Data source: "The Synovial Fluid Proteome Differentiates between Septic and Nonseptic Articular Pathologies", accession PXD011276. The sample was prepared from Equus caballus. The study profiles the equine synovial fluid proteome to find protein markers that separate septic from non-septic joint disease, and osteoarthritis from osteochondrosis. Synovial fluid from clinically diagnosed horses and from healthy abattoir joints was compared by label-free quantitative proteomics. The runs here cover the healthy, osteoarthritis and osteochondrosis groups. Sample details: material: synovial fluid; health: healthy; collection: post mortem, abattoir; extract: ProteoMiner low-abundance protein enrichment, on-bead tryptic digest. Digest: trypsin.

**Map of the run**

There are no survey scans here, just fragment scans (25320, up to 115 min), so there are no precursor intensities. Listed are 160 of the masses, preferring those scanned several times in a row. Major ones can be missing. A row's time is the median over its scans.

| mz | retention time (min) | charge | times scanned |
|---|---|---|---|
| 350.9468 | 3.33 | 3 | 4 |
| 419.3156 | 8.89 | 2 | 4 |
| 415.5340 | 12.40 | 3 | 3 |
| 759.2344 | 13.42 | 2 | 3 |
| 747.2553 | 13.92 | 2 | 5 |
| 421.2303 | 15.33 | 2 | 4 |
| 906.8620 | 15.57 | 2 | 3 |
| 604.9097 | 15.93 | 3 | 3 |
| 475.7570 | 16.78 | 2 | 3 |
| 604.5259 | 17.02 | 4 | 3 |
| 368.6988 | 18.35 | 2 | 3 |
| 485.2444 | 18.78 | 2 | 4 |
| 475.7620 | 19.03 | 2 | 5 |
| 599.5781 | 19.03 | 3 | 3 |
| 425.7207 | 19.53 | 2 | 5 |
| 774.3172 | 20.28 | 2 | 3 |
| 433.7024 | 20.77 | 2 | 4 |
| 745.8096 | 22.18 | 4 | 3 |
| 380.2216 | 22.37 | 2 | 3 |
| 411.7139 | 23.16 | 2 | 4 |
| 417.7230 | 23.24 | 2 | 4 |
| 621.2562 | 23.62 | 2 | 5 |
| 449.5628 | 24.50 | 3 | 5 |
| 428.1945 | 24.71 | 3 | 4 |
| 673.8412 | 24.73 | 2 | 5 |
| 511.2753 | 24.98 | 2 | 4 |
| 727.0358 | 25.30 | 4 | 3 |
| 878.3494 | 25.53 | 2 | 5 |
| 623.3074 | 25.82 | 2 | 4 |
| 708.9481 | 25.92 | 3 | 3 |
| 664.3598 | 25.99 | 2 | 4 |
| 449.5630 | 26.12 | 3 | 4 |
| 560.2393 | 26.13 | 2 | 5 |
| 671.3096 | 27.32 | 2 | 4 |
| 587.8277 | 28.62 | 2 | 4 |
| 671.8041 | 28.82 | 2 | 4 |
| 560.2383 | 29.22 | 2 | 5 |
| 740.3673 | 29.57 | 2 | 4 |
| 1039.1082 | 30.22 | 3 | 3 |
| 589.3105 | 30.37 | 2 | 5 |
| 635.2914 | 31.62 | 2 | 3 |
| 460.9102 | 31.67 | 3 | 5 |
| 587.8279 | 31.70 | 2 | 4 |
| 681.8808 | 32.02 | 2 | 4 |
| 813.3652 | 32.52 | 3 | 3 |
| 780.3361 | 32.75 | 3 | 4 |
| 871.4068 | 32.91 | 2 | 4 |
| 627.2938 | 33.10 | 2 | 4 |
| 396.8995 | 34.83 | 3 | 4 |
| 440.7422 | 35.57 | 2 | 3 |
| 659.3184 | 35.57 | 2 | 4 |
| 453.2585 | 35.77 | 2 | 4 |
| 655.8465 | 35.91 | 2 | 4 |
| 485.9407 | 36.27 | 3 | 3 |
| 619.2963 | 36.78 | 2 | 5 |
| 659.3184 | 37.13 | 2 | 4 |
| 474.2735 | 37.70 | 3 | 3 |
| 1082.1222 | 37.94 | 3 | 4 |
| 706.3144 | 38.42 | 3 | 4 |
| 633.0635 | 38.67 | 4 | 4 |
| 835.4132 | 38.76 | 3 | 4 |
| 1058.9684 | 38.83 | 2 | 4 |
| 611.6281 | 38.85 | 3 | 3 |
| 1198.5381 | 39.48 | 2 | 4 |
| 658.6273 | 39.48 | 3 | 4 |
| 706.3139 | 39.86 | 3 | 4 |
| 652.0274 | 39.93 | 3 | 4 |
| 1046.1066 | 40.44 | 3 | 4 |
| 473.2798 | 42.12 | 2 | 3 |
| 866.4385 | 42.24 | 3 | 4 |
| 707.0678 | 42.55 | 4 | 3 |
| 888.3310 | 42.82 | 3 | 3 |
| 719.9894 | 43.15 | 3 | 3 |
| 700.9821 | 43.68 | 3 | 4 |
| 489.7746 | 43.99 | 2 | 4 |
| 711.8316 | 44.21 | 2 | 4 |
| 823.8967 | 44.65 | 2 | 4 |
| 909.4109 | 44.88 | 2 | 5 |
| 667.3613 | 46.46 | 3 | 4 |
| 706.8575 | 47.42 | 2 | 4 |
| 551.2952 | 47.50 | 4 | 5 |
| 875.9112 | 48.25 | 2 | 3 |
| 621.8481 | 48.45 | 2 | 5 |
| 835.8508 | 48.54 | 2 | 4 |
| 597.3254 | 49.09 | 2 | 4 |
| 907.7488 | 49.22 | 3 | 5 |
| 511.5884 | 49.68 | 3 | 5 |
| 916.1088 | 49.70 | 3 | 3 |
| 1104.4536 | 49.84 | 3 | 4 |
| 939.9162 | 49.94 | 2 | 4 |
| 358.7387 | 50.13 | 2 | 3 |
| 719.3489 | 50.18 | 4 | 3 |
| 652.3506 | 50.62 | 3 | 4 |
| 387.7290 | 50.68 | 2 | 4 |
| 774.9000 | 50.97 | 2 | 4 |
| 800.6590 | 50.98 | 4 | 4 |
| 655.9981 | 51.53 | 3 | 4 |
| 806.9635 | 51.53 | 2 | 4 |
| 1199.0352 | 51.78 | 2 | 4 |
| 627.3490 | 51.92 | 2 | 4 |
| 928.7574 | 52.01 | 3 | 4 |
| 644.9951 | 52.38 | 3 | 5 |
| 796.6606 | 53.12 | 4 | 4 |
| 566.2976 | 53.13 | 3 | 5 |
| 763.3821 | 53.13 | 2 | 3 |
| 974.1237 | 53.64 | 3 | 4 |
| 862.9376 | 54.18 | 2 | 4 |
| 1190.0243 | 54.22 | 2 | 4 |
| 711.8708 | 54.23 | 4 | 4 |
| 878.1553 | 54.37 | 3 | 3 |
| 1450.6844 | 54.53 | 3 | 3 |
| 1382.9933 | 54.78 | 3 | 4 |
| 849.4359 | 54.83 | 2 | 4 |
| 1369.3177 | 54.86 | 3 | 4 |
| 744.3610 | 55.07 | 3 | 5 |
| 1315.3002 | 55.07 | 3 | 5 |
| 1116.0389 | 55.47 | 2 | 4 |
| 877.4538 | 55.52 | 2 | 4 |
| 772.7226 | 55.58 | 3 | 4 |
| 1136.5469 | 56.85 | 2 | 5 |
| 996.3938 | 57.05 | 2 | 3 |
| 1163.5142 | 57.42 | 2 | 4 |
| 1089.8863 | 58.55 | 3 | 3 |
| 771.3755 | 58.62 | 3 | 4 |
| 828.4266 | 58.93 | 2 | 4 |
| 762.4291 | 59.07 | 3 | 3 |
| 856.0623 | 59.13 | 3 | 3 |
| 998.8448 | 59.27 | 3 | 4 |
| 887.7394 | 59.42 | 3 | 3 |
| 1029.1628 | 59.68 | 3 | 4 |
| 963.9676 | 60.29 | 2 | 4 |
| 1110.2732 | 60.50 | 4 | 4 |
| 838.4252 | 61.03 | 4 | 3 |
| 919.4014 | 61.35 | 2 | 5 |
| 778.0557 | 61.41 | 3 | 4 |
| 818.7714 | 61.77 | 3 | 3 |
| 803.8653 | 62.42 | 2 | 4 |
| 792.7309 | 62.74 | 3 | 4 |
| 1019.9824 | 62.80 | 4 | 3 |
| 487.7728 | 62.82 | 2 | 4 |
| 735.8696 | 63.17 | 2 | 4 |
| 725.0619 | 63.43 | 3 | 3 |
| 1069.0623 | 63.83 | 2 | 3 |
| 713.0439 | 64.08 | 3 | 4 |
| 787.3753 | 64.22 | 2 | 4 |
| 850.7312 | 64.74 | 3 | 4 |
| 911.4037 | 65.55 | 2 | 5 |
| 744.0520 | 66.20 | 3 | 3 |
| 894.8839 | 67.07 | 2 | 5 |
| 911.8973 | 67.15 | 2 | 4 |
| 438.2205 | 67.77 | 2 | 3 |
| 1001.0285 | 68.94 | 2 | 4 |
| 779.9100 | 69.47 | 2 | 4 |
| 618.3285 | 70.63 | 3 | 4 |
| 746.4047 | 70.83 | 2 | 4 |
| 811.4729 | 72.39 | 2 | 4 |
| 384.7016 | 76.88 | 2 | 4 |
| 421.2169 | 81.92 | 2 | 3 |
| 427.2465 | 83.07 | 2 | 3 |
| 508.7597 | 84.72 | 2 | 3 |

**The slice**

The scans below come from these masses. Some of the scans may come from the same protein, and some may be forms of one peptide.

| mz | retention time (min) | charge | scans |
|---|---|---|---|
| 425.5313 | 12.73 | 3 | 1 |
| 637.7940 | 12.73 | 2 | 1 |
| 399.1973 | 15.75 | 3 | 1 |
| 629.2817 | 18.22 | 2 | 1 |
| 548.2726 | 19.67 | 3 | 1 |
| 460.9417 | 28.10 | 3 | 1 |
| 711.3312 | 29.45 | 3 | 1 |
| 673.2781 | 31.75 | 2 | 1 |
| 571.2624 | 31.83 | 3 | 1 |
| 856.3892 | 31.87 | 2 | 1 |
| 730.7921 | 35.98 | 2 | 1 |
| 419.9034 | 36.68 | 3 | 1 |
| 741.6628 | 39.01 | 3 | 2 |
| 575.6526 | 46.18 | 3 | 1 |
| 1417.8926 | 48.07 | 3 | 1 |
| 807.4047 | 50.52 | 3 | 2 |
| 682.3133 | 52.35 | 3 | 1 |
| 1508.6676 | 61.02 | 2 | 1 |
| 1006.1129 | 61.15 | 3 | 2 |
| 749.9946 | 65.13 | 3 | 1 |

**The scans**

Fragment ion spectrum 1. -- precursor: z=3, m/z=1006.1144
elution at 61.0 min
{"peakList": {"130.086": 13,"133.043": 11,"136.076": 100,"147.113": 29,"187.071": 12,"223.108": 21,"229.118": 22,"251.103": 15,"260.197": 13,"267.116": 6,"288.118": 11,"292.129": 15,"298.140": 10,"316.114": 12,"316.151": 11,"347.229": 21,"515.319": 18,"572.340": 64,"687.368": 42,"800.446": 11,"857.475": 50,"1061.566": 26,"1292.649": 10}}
Peak labels: y1-NH3 at 130.086; imm(C(cam)) at 133.043; imm(Y) at 136.076; y1 at 147.113; int(GE) at 187.071; int(SY-CO) at 223.108; b2 at 229.118; int(SY) at 251.103; y2 at 260.197; int(TEG) at 288.118; int(YQ) at 292.129; b3-H2O at 298.140; int(GEE) at 316.114; b3 at 316.151; y3 at 347.229; y5 at 515.319; y6 at 572.340; y7 at 687.368; y8 at 800.446; y9 at 857.475; y11 at 1061.566
Interpretation: LDSYQYGEEVMYSC[+57.0215]TEGFGIDGPASIK [very likely, 90%]
Source protein: Complement factor H (CFH, F7E3H8)

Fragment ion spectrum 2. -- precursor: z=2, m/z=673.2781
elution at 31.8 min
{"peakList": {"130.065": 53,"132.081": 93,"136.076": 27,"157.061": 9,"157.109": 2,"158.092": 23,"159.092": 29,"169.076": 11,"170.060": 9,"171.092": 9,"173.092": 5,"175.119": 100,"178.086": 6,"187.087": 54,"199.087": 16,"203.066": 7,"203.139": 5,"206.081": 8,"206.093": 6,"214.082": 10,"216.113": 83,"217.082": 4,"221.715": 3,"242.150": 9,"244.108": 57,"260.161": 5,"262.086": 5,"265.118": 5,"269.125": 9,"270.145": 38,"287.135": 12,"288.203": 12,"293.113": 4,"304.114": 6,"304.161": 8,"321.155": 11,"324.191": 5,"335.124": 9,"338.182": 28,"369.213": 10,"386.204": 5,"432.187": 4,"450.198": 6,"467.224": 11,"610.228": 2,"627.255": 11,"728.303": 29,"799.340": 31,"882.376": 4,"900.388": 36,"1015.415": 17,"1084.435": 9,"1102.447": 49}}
Peak labels: imm(Y) at 136.076; y1-H2O at 157.109; y1-NH3 at 158.092; imm(W) at 159.092; int(TA) at 173.092; y1 at 175.119; int(SD) at 203.066; a2 at 216.113; int(DT) at 217.082; b2 at 244.108; int(TC[+57.0215]) at 262.086; int(YE-CO) at 265.118; y2-NH3 at 287.135; int(YE) at 293.113; int(SDT) at 304.114; y2 at 304.161; y3-NH3 at 450.198; y3 at 467.224; y4-NH3 at 610.228; y4 at 627.255; y5 at 728.303; y6 at 799.340; y7-H2O at 882.376; y7 at 900.388; y8 at 1015.415; y9-H2O at 1084.435; y9 at 1102.447
Interpretation: GWSDTATC[+57.0215]YER [near certain, 99%]
Source protein: Complement factor H (CFH, F7E3H8)

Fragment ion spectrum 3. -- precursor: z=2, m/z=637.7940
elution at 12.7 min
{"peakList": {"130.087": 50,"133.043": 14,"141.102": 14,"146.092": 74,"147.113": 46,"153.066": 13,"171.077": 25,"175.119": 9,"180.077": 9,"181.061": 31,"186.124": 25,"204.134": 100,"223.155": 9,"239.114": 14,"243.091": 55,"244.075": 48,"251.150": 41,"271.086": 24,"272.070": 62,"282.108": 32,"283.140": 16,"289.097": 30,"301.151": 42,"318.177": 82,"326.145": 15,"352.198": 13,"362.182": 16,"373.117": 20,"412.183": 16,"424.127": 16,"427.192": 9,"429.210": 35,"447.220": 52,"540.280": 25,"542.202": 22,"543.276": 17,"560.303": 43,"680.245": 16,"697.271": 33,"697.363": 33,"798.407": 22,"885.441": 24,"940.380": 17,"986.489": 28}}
Peak labels: y1-NH3 at 130.087; imm(C(cam)) at 133.043; y1 at 147.113; y2-H2O at 186.124; y2 at 204.134; int(HL-CO) at 223.155; int(TH) at 239.114; int(HL) at 251.150; b2-H2O at 271.086; b2-NH3 at 272.070; b2 at 289.097; y3-NH3 at 301.151; y3 at 318.177; int(STH) at 326.145; int(THL) at 352.198; b3-NH3 at 373.117; int(TSTH) at 427.192; y4-H2O at 429.210; y4 at 447.220; y5-NH3 at 543.276; y5 at 560.303; b6-H2O at 697.271; y6 at 697.363; y7 at 798.407; y8 at 885.441; b8-NH3 at 940.380; y9 at 986.489
Interpretation: QC[+57.0215]TSTHLENGK [near certain, 99%]
Source protein: a variant or close relative of Complement factor H (CFH, F7E3H8)

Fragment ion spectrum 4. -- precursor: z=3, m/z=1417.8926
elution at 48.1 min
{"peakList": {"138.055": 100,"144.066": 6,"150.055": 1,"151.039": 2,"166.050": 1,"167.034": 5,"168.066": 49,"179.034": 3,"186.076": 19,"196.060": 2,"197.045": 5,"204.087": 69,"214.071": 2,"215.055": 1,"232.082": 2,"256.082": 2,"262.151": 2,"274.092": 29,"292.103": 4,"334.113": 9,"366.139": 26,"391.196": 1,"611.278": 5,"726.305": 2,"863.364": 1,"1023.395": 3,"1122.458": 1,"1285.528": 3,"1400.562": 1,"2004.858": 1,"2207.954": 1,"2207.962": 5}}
Peak labels: no assignments
Interpretation: no reliable match

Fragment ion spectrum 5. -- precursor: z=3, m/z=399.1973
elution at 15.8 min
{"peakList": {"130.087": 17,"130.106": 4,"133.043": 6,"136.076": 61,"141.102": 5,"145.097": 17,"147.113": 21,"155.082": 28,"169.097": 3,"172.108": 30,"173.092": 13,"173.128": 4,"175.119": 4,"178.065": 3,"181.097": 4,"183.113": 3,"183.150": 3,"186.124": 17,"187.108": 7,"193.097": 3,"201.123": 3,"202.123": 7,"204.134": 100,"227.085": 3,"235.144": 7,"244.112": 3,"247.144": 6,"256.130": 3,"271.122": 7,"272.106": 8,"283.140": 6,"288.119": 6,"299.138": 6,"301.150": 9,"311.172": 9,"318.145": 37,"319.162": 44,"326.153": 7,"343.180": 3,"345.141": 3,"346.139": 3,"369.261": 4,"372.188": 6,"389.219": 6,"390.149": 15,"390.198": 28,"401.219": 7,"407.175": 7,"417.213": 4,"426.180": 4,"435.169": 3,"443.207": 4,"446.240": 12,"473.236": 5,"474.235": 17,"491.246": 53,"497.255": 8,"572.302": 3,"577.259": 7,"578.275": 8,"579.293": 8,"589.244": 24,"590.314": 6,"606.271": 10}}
Peak labels: y1-NH3 at 130.087; a1 at 133.043; imm(Y) at 136.076; int(TA-CO) at 145.097; y1 at 147.113; int(PG) at 155.082; int(TA) at 173.092; int(VT-CO) at 173.128; int(VT-H2O) at 183.113; y2-H2O at 186.124; y2-NH3 at 187.108; int(VT) at 201.123; y2 at 204.134; b2-H2O at 271.122; b2-NH3 at 272.106; int(TAD) at 288.119; y3-H2O at 301.150; int(PGY) at 318.145; y3 at 319.162; int(TADG) at 345.141; y4-H2O at 372.188; y4 at 390.198; int(PGYV) at 417.213; b4-NH3 at 426.180; b4 at 443.207; int(KPGY) at 446.240; y5-H2O at 473.236; y5 at 491.246; y6-H2O at 572.302; a5 at 578.275; b5-NH3 at 589.244; y6 at 590.314; b5 at 606.271
Interpretation: C[+57.0215]KPGYVTADGK [near certain, 99%]
Source protein: Complement factor H (CFH, F7E3H8)

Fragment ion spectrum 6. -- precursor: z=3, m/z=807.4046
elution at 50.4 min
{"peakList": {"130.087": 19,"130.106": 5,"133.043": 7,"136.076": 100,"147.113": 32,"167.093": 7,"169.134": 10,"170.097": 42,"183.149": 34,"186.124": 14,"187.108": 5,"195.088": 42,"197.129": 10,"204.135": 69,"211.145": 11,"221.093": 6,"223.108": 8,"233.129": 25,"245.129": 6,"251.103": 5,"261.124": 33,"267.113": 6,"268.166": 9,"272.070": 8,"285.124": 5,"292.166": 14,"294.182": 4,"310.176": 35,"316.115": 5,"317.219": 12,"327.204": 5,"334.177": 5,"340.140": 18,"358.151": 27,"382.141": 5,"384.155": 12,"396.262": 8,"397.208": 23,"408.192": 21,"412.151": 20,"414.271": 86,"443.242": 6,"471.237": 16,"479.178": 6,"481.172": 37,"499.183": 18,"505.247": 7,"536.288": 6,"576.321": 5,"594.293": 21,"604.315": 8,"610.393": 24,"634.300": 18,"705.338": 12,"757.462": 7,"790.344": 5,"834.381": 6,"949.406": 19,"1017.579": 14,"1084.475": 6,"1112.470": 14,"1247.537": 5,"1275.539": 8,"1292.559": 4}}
Peak labels: no assignments
Interpretation: none found

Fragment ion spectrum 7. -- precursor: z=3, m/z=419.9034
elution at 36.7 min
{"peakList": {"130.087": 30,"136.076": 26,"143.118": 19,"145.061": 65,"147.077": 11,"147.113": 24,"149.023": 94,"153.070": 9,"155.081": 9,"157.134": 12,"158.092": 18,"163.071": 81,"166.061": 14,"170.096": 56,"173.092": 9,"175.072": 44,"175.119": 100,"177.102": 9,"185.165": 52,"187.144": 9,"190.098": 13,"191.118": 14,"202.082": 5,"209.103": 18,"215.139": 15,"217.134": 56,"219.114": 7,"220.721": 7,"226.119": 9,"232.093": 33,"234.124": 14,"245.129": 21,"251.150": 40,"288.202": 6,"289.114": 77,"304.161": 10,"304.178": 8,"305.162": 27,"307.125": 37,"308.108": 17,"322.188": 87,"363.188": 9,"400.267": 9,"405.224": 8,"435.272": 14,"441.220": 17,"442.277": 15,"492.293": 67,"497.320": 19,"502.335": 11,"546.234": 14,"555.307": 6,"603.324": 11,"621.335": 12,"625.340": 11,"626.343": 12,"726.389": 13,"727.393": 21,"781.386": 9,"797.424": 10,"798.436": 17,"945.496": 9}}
Peak labels: y1-NH3 at 158.092; y1 at 175.119; b2 at 251.150; b3-H2O at 304.178; y2-NH3 at 305.162; b3 at 322.188; b4 at 435.272; y4 at 492.293; y5-H2O at 603.324; y5 at 621.335
Interpretation: LHALTTEGIFR [near certain, 99%]
Source protein: Rho GTPase activating protein 1 (ARHGAP1, A0A9L0R1P2)
Likely co-fragmented peptide: LVPFATALHER (3+, m/z 418.57): y2 at 304.161; y3 at 441.220; y5 at 625.340; y6 at 726.389; y7 at 797.424

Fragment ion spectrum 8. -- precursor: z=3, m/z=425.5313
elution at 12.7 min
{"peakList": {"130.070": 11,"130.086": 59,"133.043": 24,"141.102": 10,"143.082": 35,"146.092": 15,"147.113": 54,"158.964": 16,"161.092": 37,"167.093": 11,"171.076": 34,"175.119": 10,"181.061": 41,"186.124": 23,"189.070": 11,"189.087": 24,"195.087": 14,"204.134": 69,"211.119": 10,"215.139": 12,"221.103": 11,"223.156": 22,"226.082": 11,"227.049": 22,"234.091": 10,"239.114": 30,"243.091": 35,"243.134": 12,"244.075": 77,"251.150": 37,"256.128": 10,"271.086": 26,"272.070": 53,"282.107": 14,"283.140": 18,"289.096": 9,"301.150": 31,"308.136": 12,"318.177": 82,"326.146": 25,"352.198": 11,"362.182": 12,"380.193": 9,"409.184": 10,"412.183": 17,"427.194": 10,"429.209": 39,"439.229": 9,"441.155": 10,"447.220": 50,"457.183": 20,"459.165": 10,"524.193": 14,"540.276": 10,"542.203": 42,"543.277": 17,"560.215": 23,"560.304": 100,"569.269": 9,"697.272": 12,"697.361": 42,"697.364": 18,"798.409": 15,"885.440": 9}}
Same neutral mass as scan 3, in a different charge state and at about the same time. The peaks in common include scan 3's y1, y2, y3, y4, y5, y6, y7 and y8.
Peak labels: y1-NH3 at 130.086; imm(C(cam)) at 133.043; y1 at 147.113; int(TS-CO) at 161.092; int(TS-H2O) at 171.076; y2-H2O at 186.124; int(TS) at 189.087; y2 at 204.134; int(TH-CO) at 211.119; int(LE-CO) at 215.139; int(TH-H2O) at 221.103; int(HL-CO) at 223.156; int(TH) at 239.114; int(LE) at 243.134; int(HL) at 251.150; b2-H2O at 271.086; b2-NH3 at 272.070; b2 at 289.096; y3-NH3 at 301.150; int(STH-H2O) at 308.136; y3 at 318.177; int(STH) at 326.146; int(THL) at 352.198; int(HLE-H2O) at 362.182; int(HLE) at 380.193; int(TSTH) at 427.194; y4-H2O at 429.209; int(STHL) at 439.229; y4 at 447.220; b4-H2O at 459.165; y5-NH3 at 543.277; b5-H2O at 560.215; y5 at 560.304; b6-H2O at 697.272; y6 at 697.364; y7 at 798.409; y8 at 885.440
Interpretation: QC[+57.0215]TSTHLENGK [near certain, 99%]
Source protein: a variant or close relative of Complement factor H (CFH, F7E3H8)

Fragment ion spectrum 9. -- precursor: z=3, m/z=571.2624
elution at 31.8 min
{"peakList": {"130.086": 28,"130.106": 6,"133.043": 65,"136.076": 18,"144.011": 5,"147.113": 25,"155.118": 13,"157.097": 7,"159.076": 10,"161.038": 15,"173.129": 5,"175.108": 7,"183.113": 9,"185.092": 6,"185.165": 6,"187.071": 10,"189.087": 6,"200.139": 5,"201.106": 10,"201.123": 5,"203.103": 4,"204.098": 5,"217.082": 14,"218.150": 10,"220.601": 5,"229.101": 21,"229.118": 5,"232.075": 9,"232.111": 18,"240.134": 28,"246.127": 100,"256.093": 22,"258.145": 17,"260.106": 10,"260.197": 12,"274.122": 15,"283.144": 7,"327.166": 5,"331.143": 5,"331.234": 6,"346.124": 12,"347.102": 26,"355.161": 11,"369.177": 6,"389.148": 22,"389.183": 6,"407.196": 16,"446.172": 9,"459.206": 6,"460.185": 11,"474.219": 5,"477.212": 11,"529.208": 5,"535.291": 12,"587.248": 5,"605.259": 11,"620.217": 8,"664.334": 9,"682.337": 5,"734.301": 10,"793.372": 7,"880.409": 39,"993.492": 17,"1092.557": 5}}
Peak labels: y1-NH3 at 130.086; a1 at 133.043; y1 at 147.113; int(DA-CO) at 159.076; int(IS-CO) at 173.129; int(IS-H2O) at 183.113; int(DA) at 187.071; int(SE-CO) at 189.087; int(IS) at 201.123; int(SE) at 217.082; int(LD) at 229.118; int(AC[+57.0215]) at 232.075; int(C[+57.0215]V-CO) at 232.111; a2 at 246.127; y2-H2O at 258.145; int(C[+57.0215]V) at 260.106; b2 at 274.122; int(AC[+57.0215]V) at 331.143; int(SEE) at 346.124; int(DAC[+57.0215]) at 347.102; b3 at 389.148; y3-H2O at 389.183; y3 at 407.196; int(DAC[+57.0215]V) at 446.172; int(ISEE) at 459.206; b4 at 460.185; int(SEEK) at 474.219; y4 at 535.291; b5 at 620.217; y5 at 664.334; y6 at 793.372; y7 at 880.409; y8 at 993.492; y9 at 1092.557
Interpretation: C[+57.0215]LDAC[+57.0215]VISEEKMEK [near certain, 99%]
Source protein: Complement factor H (CFH, F7E3H8)

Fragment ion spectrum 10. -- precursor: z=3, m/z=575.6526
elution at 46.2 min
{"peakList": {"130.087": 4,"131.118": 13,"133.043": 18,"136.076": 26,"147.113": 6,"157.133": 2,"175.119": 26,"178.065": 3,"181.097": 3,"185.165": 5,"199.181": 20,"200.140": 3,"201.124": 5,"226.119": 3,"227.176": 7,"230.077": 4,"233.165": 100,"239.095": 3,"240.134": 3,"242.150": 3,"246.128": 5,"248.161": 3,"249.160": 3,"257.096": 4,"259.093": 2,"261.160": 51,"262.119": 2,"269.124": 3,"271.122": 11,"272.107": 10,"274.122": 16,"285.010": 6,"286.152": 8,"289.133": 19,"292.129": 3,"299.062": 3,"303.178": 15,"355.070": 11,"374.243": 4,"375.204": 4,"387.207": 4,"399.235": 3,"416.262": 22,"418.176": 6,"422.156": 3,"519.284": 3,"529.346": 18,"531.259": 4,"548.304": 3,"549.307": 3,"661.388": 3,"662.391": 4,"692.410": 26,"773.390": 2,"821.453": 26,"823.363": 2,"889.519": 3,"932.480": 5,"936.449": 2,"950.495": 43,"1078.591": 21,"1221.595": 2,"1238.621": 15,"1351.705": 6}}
Peak labels: imm(C(cam)) at 133.043; imm(Y) at 136.076; y1 at 175.119; int(IL-CO) at 199.181; int(IL) at 227.176; a2 at 233.165; int(IQ) at 242.150; int(LC[+57.0215]-CO) at 246.128; int(EE) at 259.093; b2 at 261.160; int(LC[+57.0215]) at 274.122; y2-NH3 at 286.152; int(C[+57.0215]K) at 289.133; y2 at 303.178; b3 at 374.243; int(ILC[+57.0215]) at 387.207; y3-NH3 at 399.235; y3 at 416.262; int(C[+57.0215]KE) at 418.176; int(EEY) at 422.156; int(EYLI) at 519.284; y4 at 529.346; int(LC[+57.0215]KE) at 531.259; y5 at 692.410; y6 at 821.453; y7-H2O at 932.480; y7 at 950.495; y8 at 1078.591; y9-NH3 at 1221.595; y9 at 1238.621; y10 at 1351.705
Interpretation: IFILC[+57.0215]KEEYLIQR [near certain, 99%]
Source protein: Complement factor H (CFH, F7E3H8)

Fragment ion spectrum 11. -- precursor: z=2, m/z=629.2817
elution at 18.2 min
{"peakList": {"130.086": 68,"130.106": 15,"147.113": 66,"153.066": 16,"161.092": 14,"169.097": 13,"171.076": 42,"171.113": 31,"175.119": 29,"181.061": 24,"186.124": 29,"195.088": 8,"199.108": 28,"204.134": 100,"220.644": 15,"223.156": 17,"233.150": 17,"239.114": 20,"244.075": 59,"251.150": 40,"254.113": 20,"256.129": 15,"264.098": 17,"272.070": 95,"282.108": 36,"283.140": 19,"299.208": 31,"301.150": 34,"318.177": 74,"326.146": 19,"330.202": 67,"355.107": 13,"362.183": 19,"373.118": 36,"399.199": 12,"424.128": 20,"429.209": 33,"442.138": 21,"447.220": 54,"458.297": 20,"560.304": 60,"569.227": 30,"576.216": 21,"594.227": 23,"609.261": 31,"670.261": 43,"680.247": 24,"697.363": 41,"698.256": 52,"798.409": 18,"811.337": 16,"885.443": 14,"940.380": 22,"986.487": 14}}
Compared with scan 8, this peptide measures about 17.02 Da lighter. The peaks in common include scan 8's y1, y2, y3, y4, y5, y6, y7 and y8. Shifted by that mass: scan 8's b2 to 272.070.
Peak labels: y1-NH3 at 130.086; y1 at 147.113; y2-H2O at 186.124; y2 at 204.134; int(HL-CO) at 223.156; int(TH) at 239.114; a2 at 244.075; int(HL) at 251.150; b2 at 272.070; y3-NH3 at 301.150; y3 at 318.177; int(STH) at 326.146; b3-H2O at 355.107; b3 at 373.118; y4-H2O at 429.209; b4-H2O at 442.138; y4 at 447.220; y5 at 560.304; a6 at 670.261; b6-H2O at 680.247; y6 at 697.363; b6 at 698.256; y7 at 798.409; b7 at 811.337; y8 at 885.443; b8 at 940.380; y9 at 986.487
Interpretation: [-17.0265]-QC[+57.0215]TSTHLENGK [near certain, 99%]
Source protein: a variant or close relative of Complement factor H (CFH, F7E3H8)

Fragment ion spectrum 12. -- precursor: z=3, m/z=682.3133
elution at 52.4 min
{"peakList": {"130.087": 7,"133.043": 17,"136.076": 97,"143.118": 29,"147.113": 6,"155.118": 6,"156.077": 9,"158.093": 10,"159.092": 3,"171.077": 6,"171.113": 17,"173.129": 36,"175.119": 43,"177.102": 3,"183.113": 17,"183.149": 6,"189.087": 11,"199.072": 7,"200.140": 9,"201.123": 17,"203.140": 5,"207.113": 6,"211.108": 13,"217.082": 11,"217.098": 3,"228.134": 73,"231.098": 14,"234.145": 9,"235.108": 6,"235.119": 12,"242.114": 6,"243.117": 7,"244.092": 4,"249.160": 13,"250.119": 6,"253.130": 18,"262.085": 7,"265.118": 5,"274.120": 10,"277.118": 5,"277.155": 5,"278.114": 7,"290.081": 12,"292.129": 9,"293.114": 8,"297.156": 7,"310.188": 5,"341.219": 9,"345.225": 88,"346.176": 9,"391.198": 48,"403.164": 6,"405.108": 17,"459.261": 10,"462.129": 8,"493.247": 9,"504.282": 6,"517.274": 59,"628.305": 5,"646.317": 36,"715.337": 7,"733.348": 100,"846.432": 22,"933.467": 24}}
Peak labels: imm(C(cam)) at 133.043; imm(Y) at 136.076; int(GI-CO) at 143.118; y1-NH3 at 158.093; int(GI) at 171.113; int(SL-CO) at 173.129; y1 at 175.119; int(SL-H2O) at 183.113; int(SE-CO) at 189.087; int(SE-H2O) at 199.072; a2 at 200.140; int(SL) at 201.123; int(FS-CO) at 207.113; b2-NH3 at 211.108; int(SE) at 217.082; int(FS-H2O) at 217.098; b2 at 228.134; int(FS) at 235.108; int(YI-CO) at 249.160; int(NY-CO) at 250.119; int(C[+57.0215]E-CO) at 262.085; int(IC[+57.0215]) at 274.120; int(YI) at 277.155; int(NY) at 278.114; int(C[+57.0215]E) at 290.081; int(GFS) at 292.129; y3 at 345.225; b3 at 391.198; int(IC[+57.0215]E) at 403.164; int(C[+57.0215]ED) at 405.108; int(C[+57.0215]EDG) at 462.129; b4 at 504.282; y5 at 517.274; y6-H2O at 628.305; y6 at 646.317; y7-H2O at 715.337; y7 at 733.348; y8 at 846.432; y9 at 933.467
Interpretation: LNYIC[+57.0215]EDGFSLSEGDGIR [near certain, 99%]
Source protein: Complement factor H (CFH, F7E3H8)

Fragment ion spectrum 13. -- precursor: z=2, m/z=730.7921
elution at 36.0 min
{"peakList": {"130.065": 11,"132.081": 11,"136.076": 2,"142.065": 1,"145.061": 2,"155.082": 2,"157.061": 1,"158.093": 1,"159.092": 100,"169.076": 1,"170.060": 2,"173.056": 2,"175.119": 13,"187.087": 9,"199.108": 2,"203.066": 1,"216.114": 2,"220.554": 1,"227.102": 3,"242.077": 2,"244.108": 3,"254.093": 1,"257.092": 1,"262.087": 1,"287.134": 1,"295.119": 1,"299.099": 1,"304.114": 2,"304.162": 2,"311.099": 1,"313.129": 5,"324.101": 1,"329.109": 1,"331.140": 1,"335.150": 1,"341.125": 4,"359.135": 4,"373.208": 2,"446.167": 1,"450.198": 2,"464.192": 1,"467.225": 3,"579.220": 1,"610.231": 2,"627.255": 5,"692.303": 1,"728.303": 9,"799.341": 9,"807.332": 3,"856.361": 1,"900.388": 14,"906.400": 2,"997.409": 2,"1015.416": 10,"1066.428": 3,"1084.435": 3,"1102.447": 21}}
Compared with scan 2, the neutral mass is about 115.03 Da heavier. Shared peaks include that scan's y2, y3, y4, y5, y6, y7, y8 and y9. Moved by the same mass: scan 2's b2 to 359.135 (b3 here).
Peak labels: imm(Y) at 136.076; a2 at 145.061; y1-NH3 at 158.093; imm(W) at 159.092; b2 at 173.056; y1 at 175.119; int(SD) at 203.066; int(GW-CO) at 216.114; int(GW) at 244.108; int(TC[+57.0215]) at 262.087; y2-NH3 at 287.134; int(SDT) at 304.114; y2 at 304.162; int(C[+57.0215]Y) at 324.101; a3 at 331.140; b3-H2O at 341.125; b3 at 359.135; b4 at 446.167; y3-NH3 at 450.198; y3 at 467.225; y4-NH3 at 610.231; y4 at 627.255; y5 at 728.303; y6 at 799.341; y7 at 900.388; y8-H2O at 997.409; y8 at 1015.416; y9-H2O at 1084.435; y9 at 1102.447
Interpretation: DGWSDTATC[+57.0215]YER [near certain, 99%]
Source protein: Complement factor H (CFH, F7E3H8)

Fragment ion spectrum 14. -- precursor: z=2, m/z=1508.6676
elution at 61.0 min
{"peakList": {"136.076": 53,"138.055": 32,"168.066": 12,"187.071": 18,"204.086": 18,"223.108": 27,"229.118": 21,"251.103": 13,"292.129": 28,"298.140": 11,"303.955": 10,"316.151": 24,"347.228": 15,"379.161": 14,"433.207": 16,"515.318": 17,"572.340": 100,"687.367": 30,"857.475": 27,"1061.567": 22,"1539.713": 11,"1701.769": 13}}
Same neutral mass as scan 1, at another charge and at about the same time. The peaks in common include scan 1's b2, b3, y3, y5, y6, y7, y9 and y11.
Peak labels: imm(Y) at 136.076; int(GE) at 187.071; int(SY-CO) at 223.108; b2 at 229.118; int(SY) at 251.103; int(YQ) at 292.129; b3-H2O at 298.140; b3 at 316.151; y3 at 347.228; int(SYQ) at 379.161; int(FGID) at 433.207; y5 at 515.318; y6 at 572.340; y7 at 687.367; y9 at 857.475; y11 at 1061.567; y16 at 1701.769
Interpretation: LDSYQYGEEVMYSC[+57.0215]TEGFGIDGPASIK [very likely, 90%]
Source protein: Complement factor H (CFH, F7E3H8)

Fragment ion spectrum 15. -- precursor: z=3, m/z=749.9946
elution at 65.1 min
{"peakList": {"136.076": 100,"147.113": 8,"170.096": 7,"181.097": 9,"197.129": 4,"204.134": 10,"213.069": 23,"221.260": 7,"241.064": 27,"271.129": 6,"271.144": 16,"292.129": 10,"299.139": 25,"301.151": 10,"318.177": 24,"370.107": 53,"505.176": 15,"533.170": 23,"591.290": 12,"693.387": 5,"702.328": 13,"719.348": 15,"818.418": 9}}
Peak labels: imm(Y) at 136.076; y1 at 147.113; y2 at 204.134; a2 at 213.069; b2 at 241.064; int(YQ) at 292.129; y3-NH3 at 301.151; y3 at 318.177; b3 at 370.107; a4 at 505.176; b4 at 533.170; y5 at 591.290; y6-NH3 at 702.328; y6 at 719.348; y7 at 818.418
Interpretation: C[+39.9949]PEYYQLDGSSFVQC[+57.0215]INGK [likely, 75%]
Source protein: Complement factor H (CFH, F7E3H8), if the peptide is right

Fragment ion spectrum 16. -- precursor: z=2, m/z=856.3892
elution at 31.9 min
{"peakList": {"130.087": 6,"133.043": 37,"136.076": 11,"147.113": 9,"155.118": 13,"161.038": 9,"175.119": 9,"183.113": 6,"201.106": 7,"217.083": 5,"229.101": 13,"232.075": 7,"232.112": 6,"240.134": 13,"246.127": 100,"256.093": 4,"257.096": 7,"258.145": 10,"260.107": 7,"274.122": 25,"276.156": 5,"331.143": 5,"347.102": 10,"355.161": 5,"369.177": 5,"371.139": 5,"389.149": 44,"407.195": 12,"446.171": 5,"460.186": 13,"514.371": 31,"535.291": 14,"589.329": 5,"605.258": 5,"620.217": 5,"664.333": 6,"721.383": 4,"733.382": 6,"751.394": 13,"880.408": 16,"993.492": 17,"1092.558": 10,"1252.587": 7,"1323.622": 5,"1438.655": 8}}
The same neutral mass as scan 9, in a different charge state and at about the same time. Recurring here: that scan's b5, y1, y3, y4, y5, y7, y8 and y9.
Peak labels: y1-NH3 at 130.087; a1 at 133.043; y1 at 147.113; int(SE) at 217.083; int(AC[+57.0215]) at 232.075; int(C[+57.0215]V-CO) at 232.112; a2 at 246.127; y2-H2O at 258.145; int(C[+57.0215]V) at 260.107; b2 at 274.122; y2 at 276.156; int(AC[+57.0215]V) at 331.143; int(DAC[+57.0215]) at 347.102; b3-H2O at 371.139; b3 at 389.149; y3 at 407.195; int(DAC[+57.0215]V) at 446.171; b4 at 460.186; y4 at 535.291; b5 at 620.217; y5 at 664.333; y7 at 880.408; y8 at 993.492; y9 at 1092.558; y10 at 1252.587; y11 at 1323.622; y12 at 1438.655
Interpretation: C[+57.0215]LDAC[+57.0215]VISEEKMEK [near certain, 99%]
Source protein: Complement factor H (CFH, F7E3H8)

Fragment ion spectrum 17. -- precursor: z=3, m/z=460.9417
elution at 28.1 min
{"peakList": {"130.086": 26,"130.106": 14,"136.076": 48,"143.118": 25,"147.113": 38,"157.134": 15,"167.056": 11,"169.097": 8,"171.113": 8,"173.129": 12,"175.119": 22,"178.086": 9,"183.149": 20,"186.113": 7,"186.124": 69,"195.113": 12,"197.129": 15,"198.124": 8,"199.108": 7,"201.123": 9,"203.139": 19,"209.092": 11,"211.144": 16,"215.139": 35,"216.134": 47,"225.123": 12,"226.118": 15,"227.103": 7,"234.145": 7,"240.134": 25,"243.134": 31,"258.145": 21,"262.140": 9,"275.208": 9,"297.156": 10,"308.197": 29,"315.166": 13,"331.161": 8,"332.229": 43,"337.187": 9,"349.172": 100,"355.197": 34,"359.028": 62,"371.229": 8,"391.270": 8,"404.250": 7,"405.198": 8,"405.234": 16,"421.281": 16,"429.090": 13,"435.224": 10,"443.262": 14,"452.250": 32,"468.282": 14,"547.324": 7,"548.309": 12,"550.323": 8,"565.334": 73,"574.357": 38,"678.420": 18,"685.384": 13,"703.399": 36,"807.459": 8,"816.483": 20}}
Peak labels: y1-NH3 at 130.086; y1 at 147.113; b3-H2O^2+ at 169.097; b2-H2O at 240.134; b2 at 258.145; y2 at 275.208; int(EGK-H2O) at 297.156; int(PPL) at 308.197; int(EGK) at 315.166; y3 at 332.229; b3-H2O at 337.187; b3 at 355.197; int(PPLL) at 421.281; b4-NH3 at 435.224; y4-H2O at 443.262; b4 at 452.250; b5-H2O at 547.324; b5-NH3 at 548.309; int(PPLLE) at 550.323; b5 at 565.334; y5 at 574.357; b6 at 678.420; y6-H2O at 685.384; y6 at 703.399; b7 at 807.459; y7 at 816.483
Interpretation: KEPPLLELEGKK [near certain, 99%]
Source protein: Adenylyl cyclase-associated protein (A0A9L0R5P4)

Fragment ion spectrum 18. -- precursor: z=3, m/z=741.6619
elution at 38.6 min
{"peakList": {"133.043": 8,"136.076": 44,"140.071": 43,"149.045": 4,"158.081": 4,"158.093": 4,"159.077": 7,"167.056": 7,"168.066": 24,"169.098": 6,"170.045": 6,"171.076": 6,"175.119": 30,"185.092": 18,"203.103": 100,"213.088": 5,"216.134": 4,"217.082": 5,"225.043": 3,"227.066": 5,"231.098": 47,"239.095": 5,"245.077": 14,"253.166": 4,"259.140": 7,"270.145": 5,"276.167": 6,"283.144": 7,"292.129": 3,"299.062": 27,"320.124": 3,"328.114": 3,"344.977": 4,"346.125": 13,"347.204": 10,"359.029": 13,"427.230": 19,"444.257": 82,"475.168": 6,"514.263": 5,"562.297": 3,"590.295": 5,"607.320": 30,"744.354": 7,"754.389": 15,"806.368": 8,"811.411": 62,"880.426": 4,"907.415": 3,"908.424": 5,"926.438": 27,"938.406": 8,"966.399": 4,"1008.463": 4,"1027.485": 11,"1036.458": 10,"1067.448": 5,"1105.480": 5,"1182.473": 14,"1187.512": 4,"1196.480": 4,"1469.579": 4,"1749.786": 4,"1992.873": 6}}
Peak labels: imm(C(cam)) at 133.043; imm(Y) at 136.076; y1-NH3 at 158.093; int(PA) at 169.098; y1 at 175.119; a2 at 203.103; b2-H2O at 213.088; int(TN[+0.9840]) at 217.082; int(ED-H2O) at 227.066; b2 at 231.098; int(ED) at 245.077; y2-NH3 at 259.140; int(PAT) at 270.145; y2 at 276.167; int(N[+0.9840]GF) at 320.124; b3-H2O at 328.114; b3 at 346.125; y3 at 347.204; y4-NH3 at 427.230; y4 at 444.257; b4 at 475.168; int(DEIR) at 514.263; int(EIRY) at 562.297; y5-NH3 at 590.295; y5 at 607.320; b6 at 744.354; y6 at 754.389; y7 at 811.411; b7 at 907.415; y8-H2O at 908.424; y8 at 926.438; a8 at 1008.463; y9 at 1027.485; b8 at 1036.458; y10 at 1187.512; b9 at 1196.480; b12 at 1469.579; y16 at 1992.873
Interpretation: TEDEIRYEC[+57.0215]TN[+0.9840]GFYPATR [near certain, 99%]
Source protein: Complement factor H (CFH, F7E3H8)

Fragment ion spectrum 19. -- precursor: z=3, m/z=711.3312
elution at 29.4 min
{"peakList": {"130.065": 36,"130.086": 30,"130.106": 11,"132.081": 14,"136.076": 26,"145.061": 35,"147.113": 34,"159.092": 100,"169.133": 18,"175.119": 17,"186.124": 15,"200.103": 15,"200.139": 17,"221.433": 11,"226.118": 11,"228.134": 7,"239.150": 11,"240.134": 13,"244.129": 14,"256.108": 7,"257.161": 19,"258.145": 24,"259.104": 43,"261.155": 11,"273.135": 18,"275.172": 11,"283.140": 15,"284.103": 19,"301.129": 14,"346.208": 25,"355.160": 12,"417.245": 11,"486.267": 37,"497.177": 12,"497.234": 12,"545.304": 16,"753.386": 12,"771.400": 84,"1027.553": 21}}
Peak labels: y1-NH3 at 130.086; b2 at 145.061; y1 at 147.113; imm(W) at 159.092; int(AQ) at 200.103; int(AK) at 200.139; y2-H2O at 257.161; y2-NH3 at 258.145; b3 at 259.104; int(NW-CO) at 273.135; y2 at 275.172; int(NW) at 301.129; y3 at 346.208; int(PEGA) at 355.160; y4 at 417.245; int(PEGAAA) at 497.234; y6 at 545.304; y8-H2O at 753.386; y8 at 771.400; y11 at 1027.553
Interpretation: SGNWNSTDGWGAKPEGAAAQK [very likely, 90%]
Source protein: Sorting nexin 9 (SNX9, A0A9L0SRS6)

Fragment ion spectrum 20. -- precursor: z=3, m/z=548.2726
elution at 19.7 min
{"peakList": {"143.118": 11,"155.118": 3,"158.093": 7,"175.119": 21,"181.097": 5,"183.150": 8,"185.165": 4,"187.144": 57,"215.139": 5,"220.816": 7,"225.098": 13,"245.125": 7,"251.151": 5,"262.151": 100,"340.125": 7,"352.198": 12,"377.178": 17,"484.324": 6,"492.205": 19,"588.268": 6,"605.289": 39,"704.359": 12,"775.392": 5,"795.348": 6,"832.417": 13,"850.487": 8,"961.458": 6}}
Peak labels: y1-NH3 at 158.093; y1 at 175.119; a2 at 187.144; b2 at 215.139; int(HS) at 225.098; y2-NH3 at 245.125; int(LH) at 251.151; y2 at 262.151; int(HSD) at 340.125; b3 at 352.198; y3 at 377.178; y4 at 492.205; y5-NH3 at 588.268; y5 at 605.289; y6 at 704.359; y7 at 775.392; y8 at 832.417; y9 at 961.458
Interpretation: TLHSDKEGAVLDDSR [near certain, 99%]
Source protein: peptidylprolyl isomerase (AIP, A0A9L0T8I2)

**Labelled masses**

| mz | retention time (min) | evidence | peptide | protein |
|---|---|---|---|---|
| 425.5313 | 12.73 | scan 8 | QC[+57.0215]TSTHLENGK | a variant or close relative of CFH |
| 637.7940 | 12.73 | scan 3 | QC[+57.0215]TSTHLENGK | a variant or close relative of CFH |
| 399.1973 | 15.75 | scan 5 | C[+57.0215]KPGYVTADGK | CFH |
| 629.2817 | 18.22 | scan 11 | [-17.0265]-QC[+57.0215]TSTHLENGK | a variant or close relative of CFH |
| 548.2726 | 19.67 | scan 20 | TLHSDKEGAVLDDSR | AIP |
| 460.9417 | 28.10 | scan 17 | KEPPLLELEGKK | Adenylyl cyclase-associated protein (A0A9L0R5P4) |
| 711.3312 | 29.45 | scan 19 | SGNWNSTDGWGAKPEGAAAQK | SNX9 |
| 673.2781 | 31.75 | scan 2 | GWSDTATC[+57.0215]YER | CFH |
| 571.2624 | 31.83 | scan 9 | C[+57.0215]LDAC[+57.0215]VISEEKMEK | CFH |
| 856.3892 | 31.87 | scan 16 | C[+57.0215]LDAC[+57.0215]VISEEKMEK | CFH |
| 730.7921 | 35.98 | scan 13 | DGWSDTATC[+57.0215]YER | CFH |
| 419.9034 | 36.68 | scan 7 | LHALTTEGIFR | ARHGAP1 |
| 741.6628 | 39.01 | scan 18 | TEDEIRYEC[+57.0215]TN[+0.9840]GFYPATR | CFH |
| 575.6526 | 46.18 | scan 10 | IFILC[+57.0215]KEEYLIQR | CFH |
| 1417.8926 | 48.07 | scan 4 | unknown | - |
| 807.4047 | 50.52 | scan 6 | unknown | - |
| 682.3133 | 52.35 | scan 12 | LNYIC[+57.0215]EDGFSLSEGDGIR | CFH |
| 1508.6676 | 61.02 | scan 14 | LDSYQYGEEVMYSC[+57.0215]TEGFGIDGPASIK | CFH |
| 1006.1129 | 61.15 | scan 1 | LDSYQYGEEVMYSC[+57.0215]TEGFGIDGPASIK | CFH |
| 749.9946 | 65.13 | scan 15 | C[+39.9949]PEYYQLDGSSFVQC[+57.0215]INGK (uncertain) | CFH, if the peptide is right |

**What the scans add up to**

- Scans 1, 2, 3, 5, 8, 9, 10, 11, 12, 13, 14, 16 and 18: 9 peptides of Complement factor H (CFH, F7E3H8) or of its close relatives. Scan 15 may belong here too.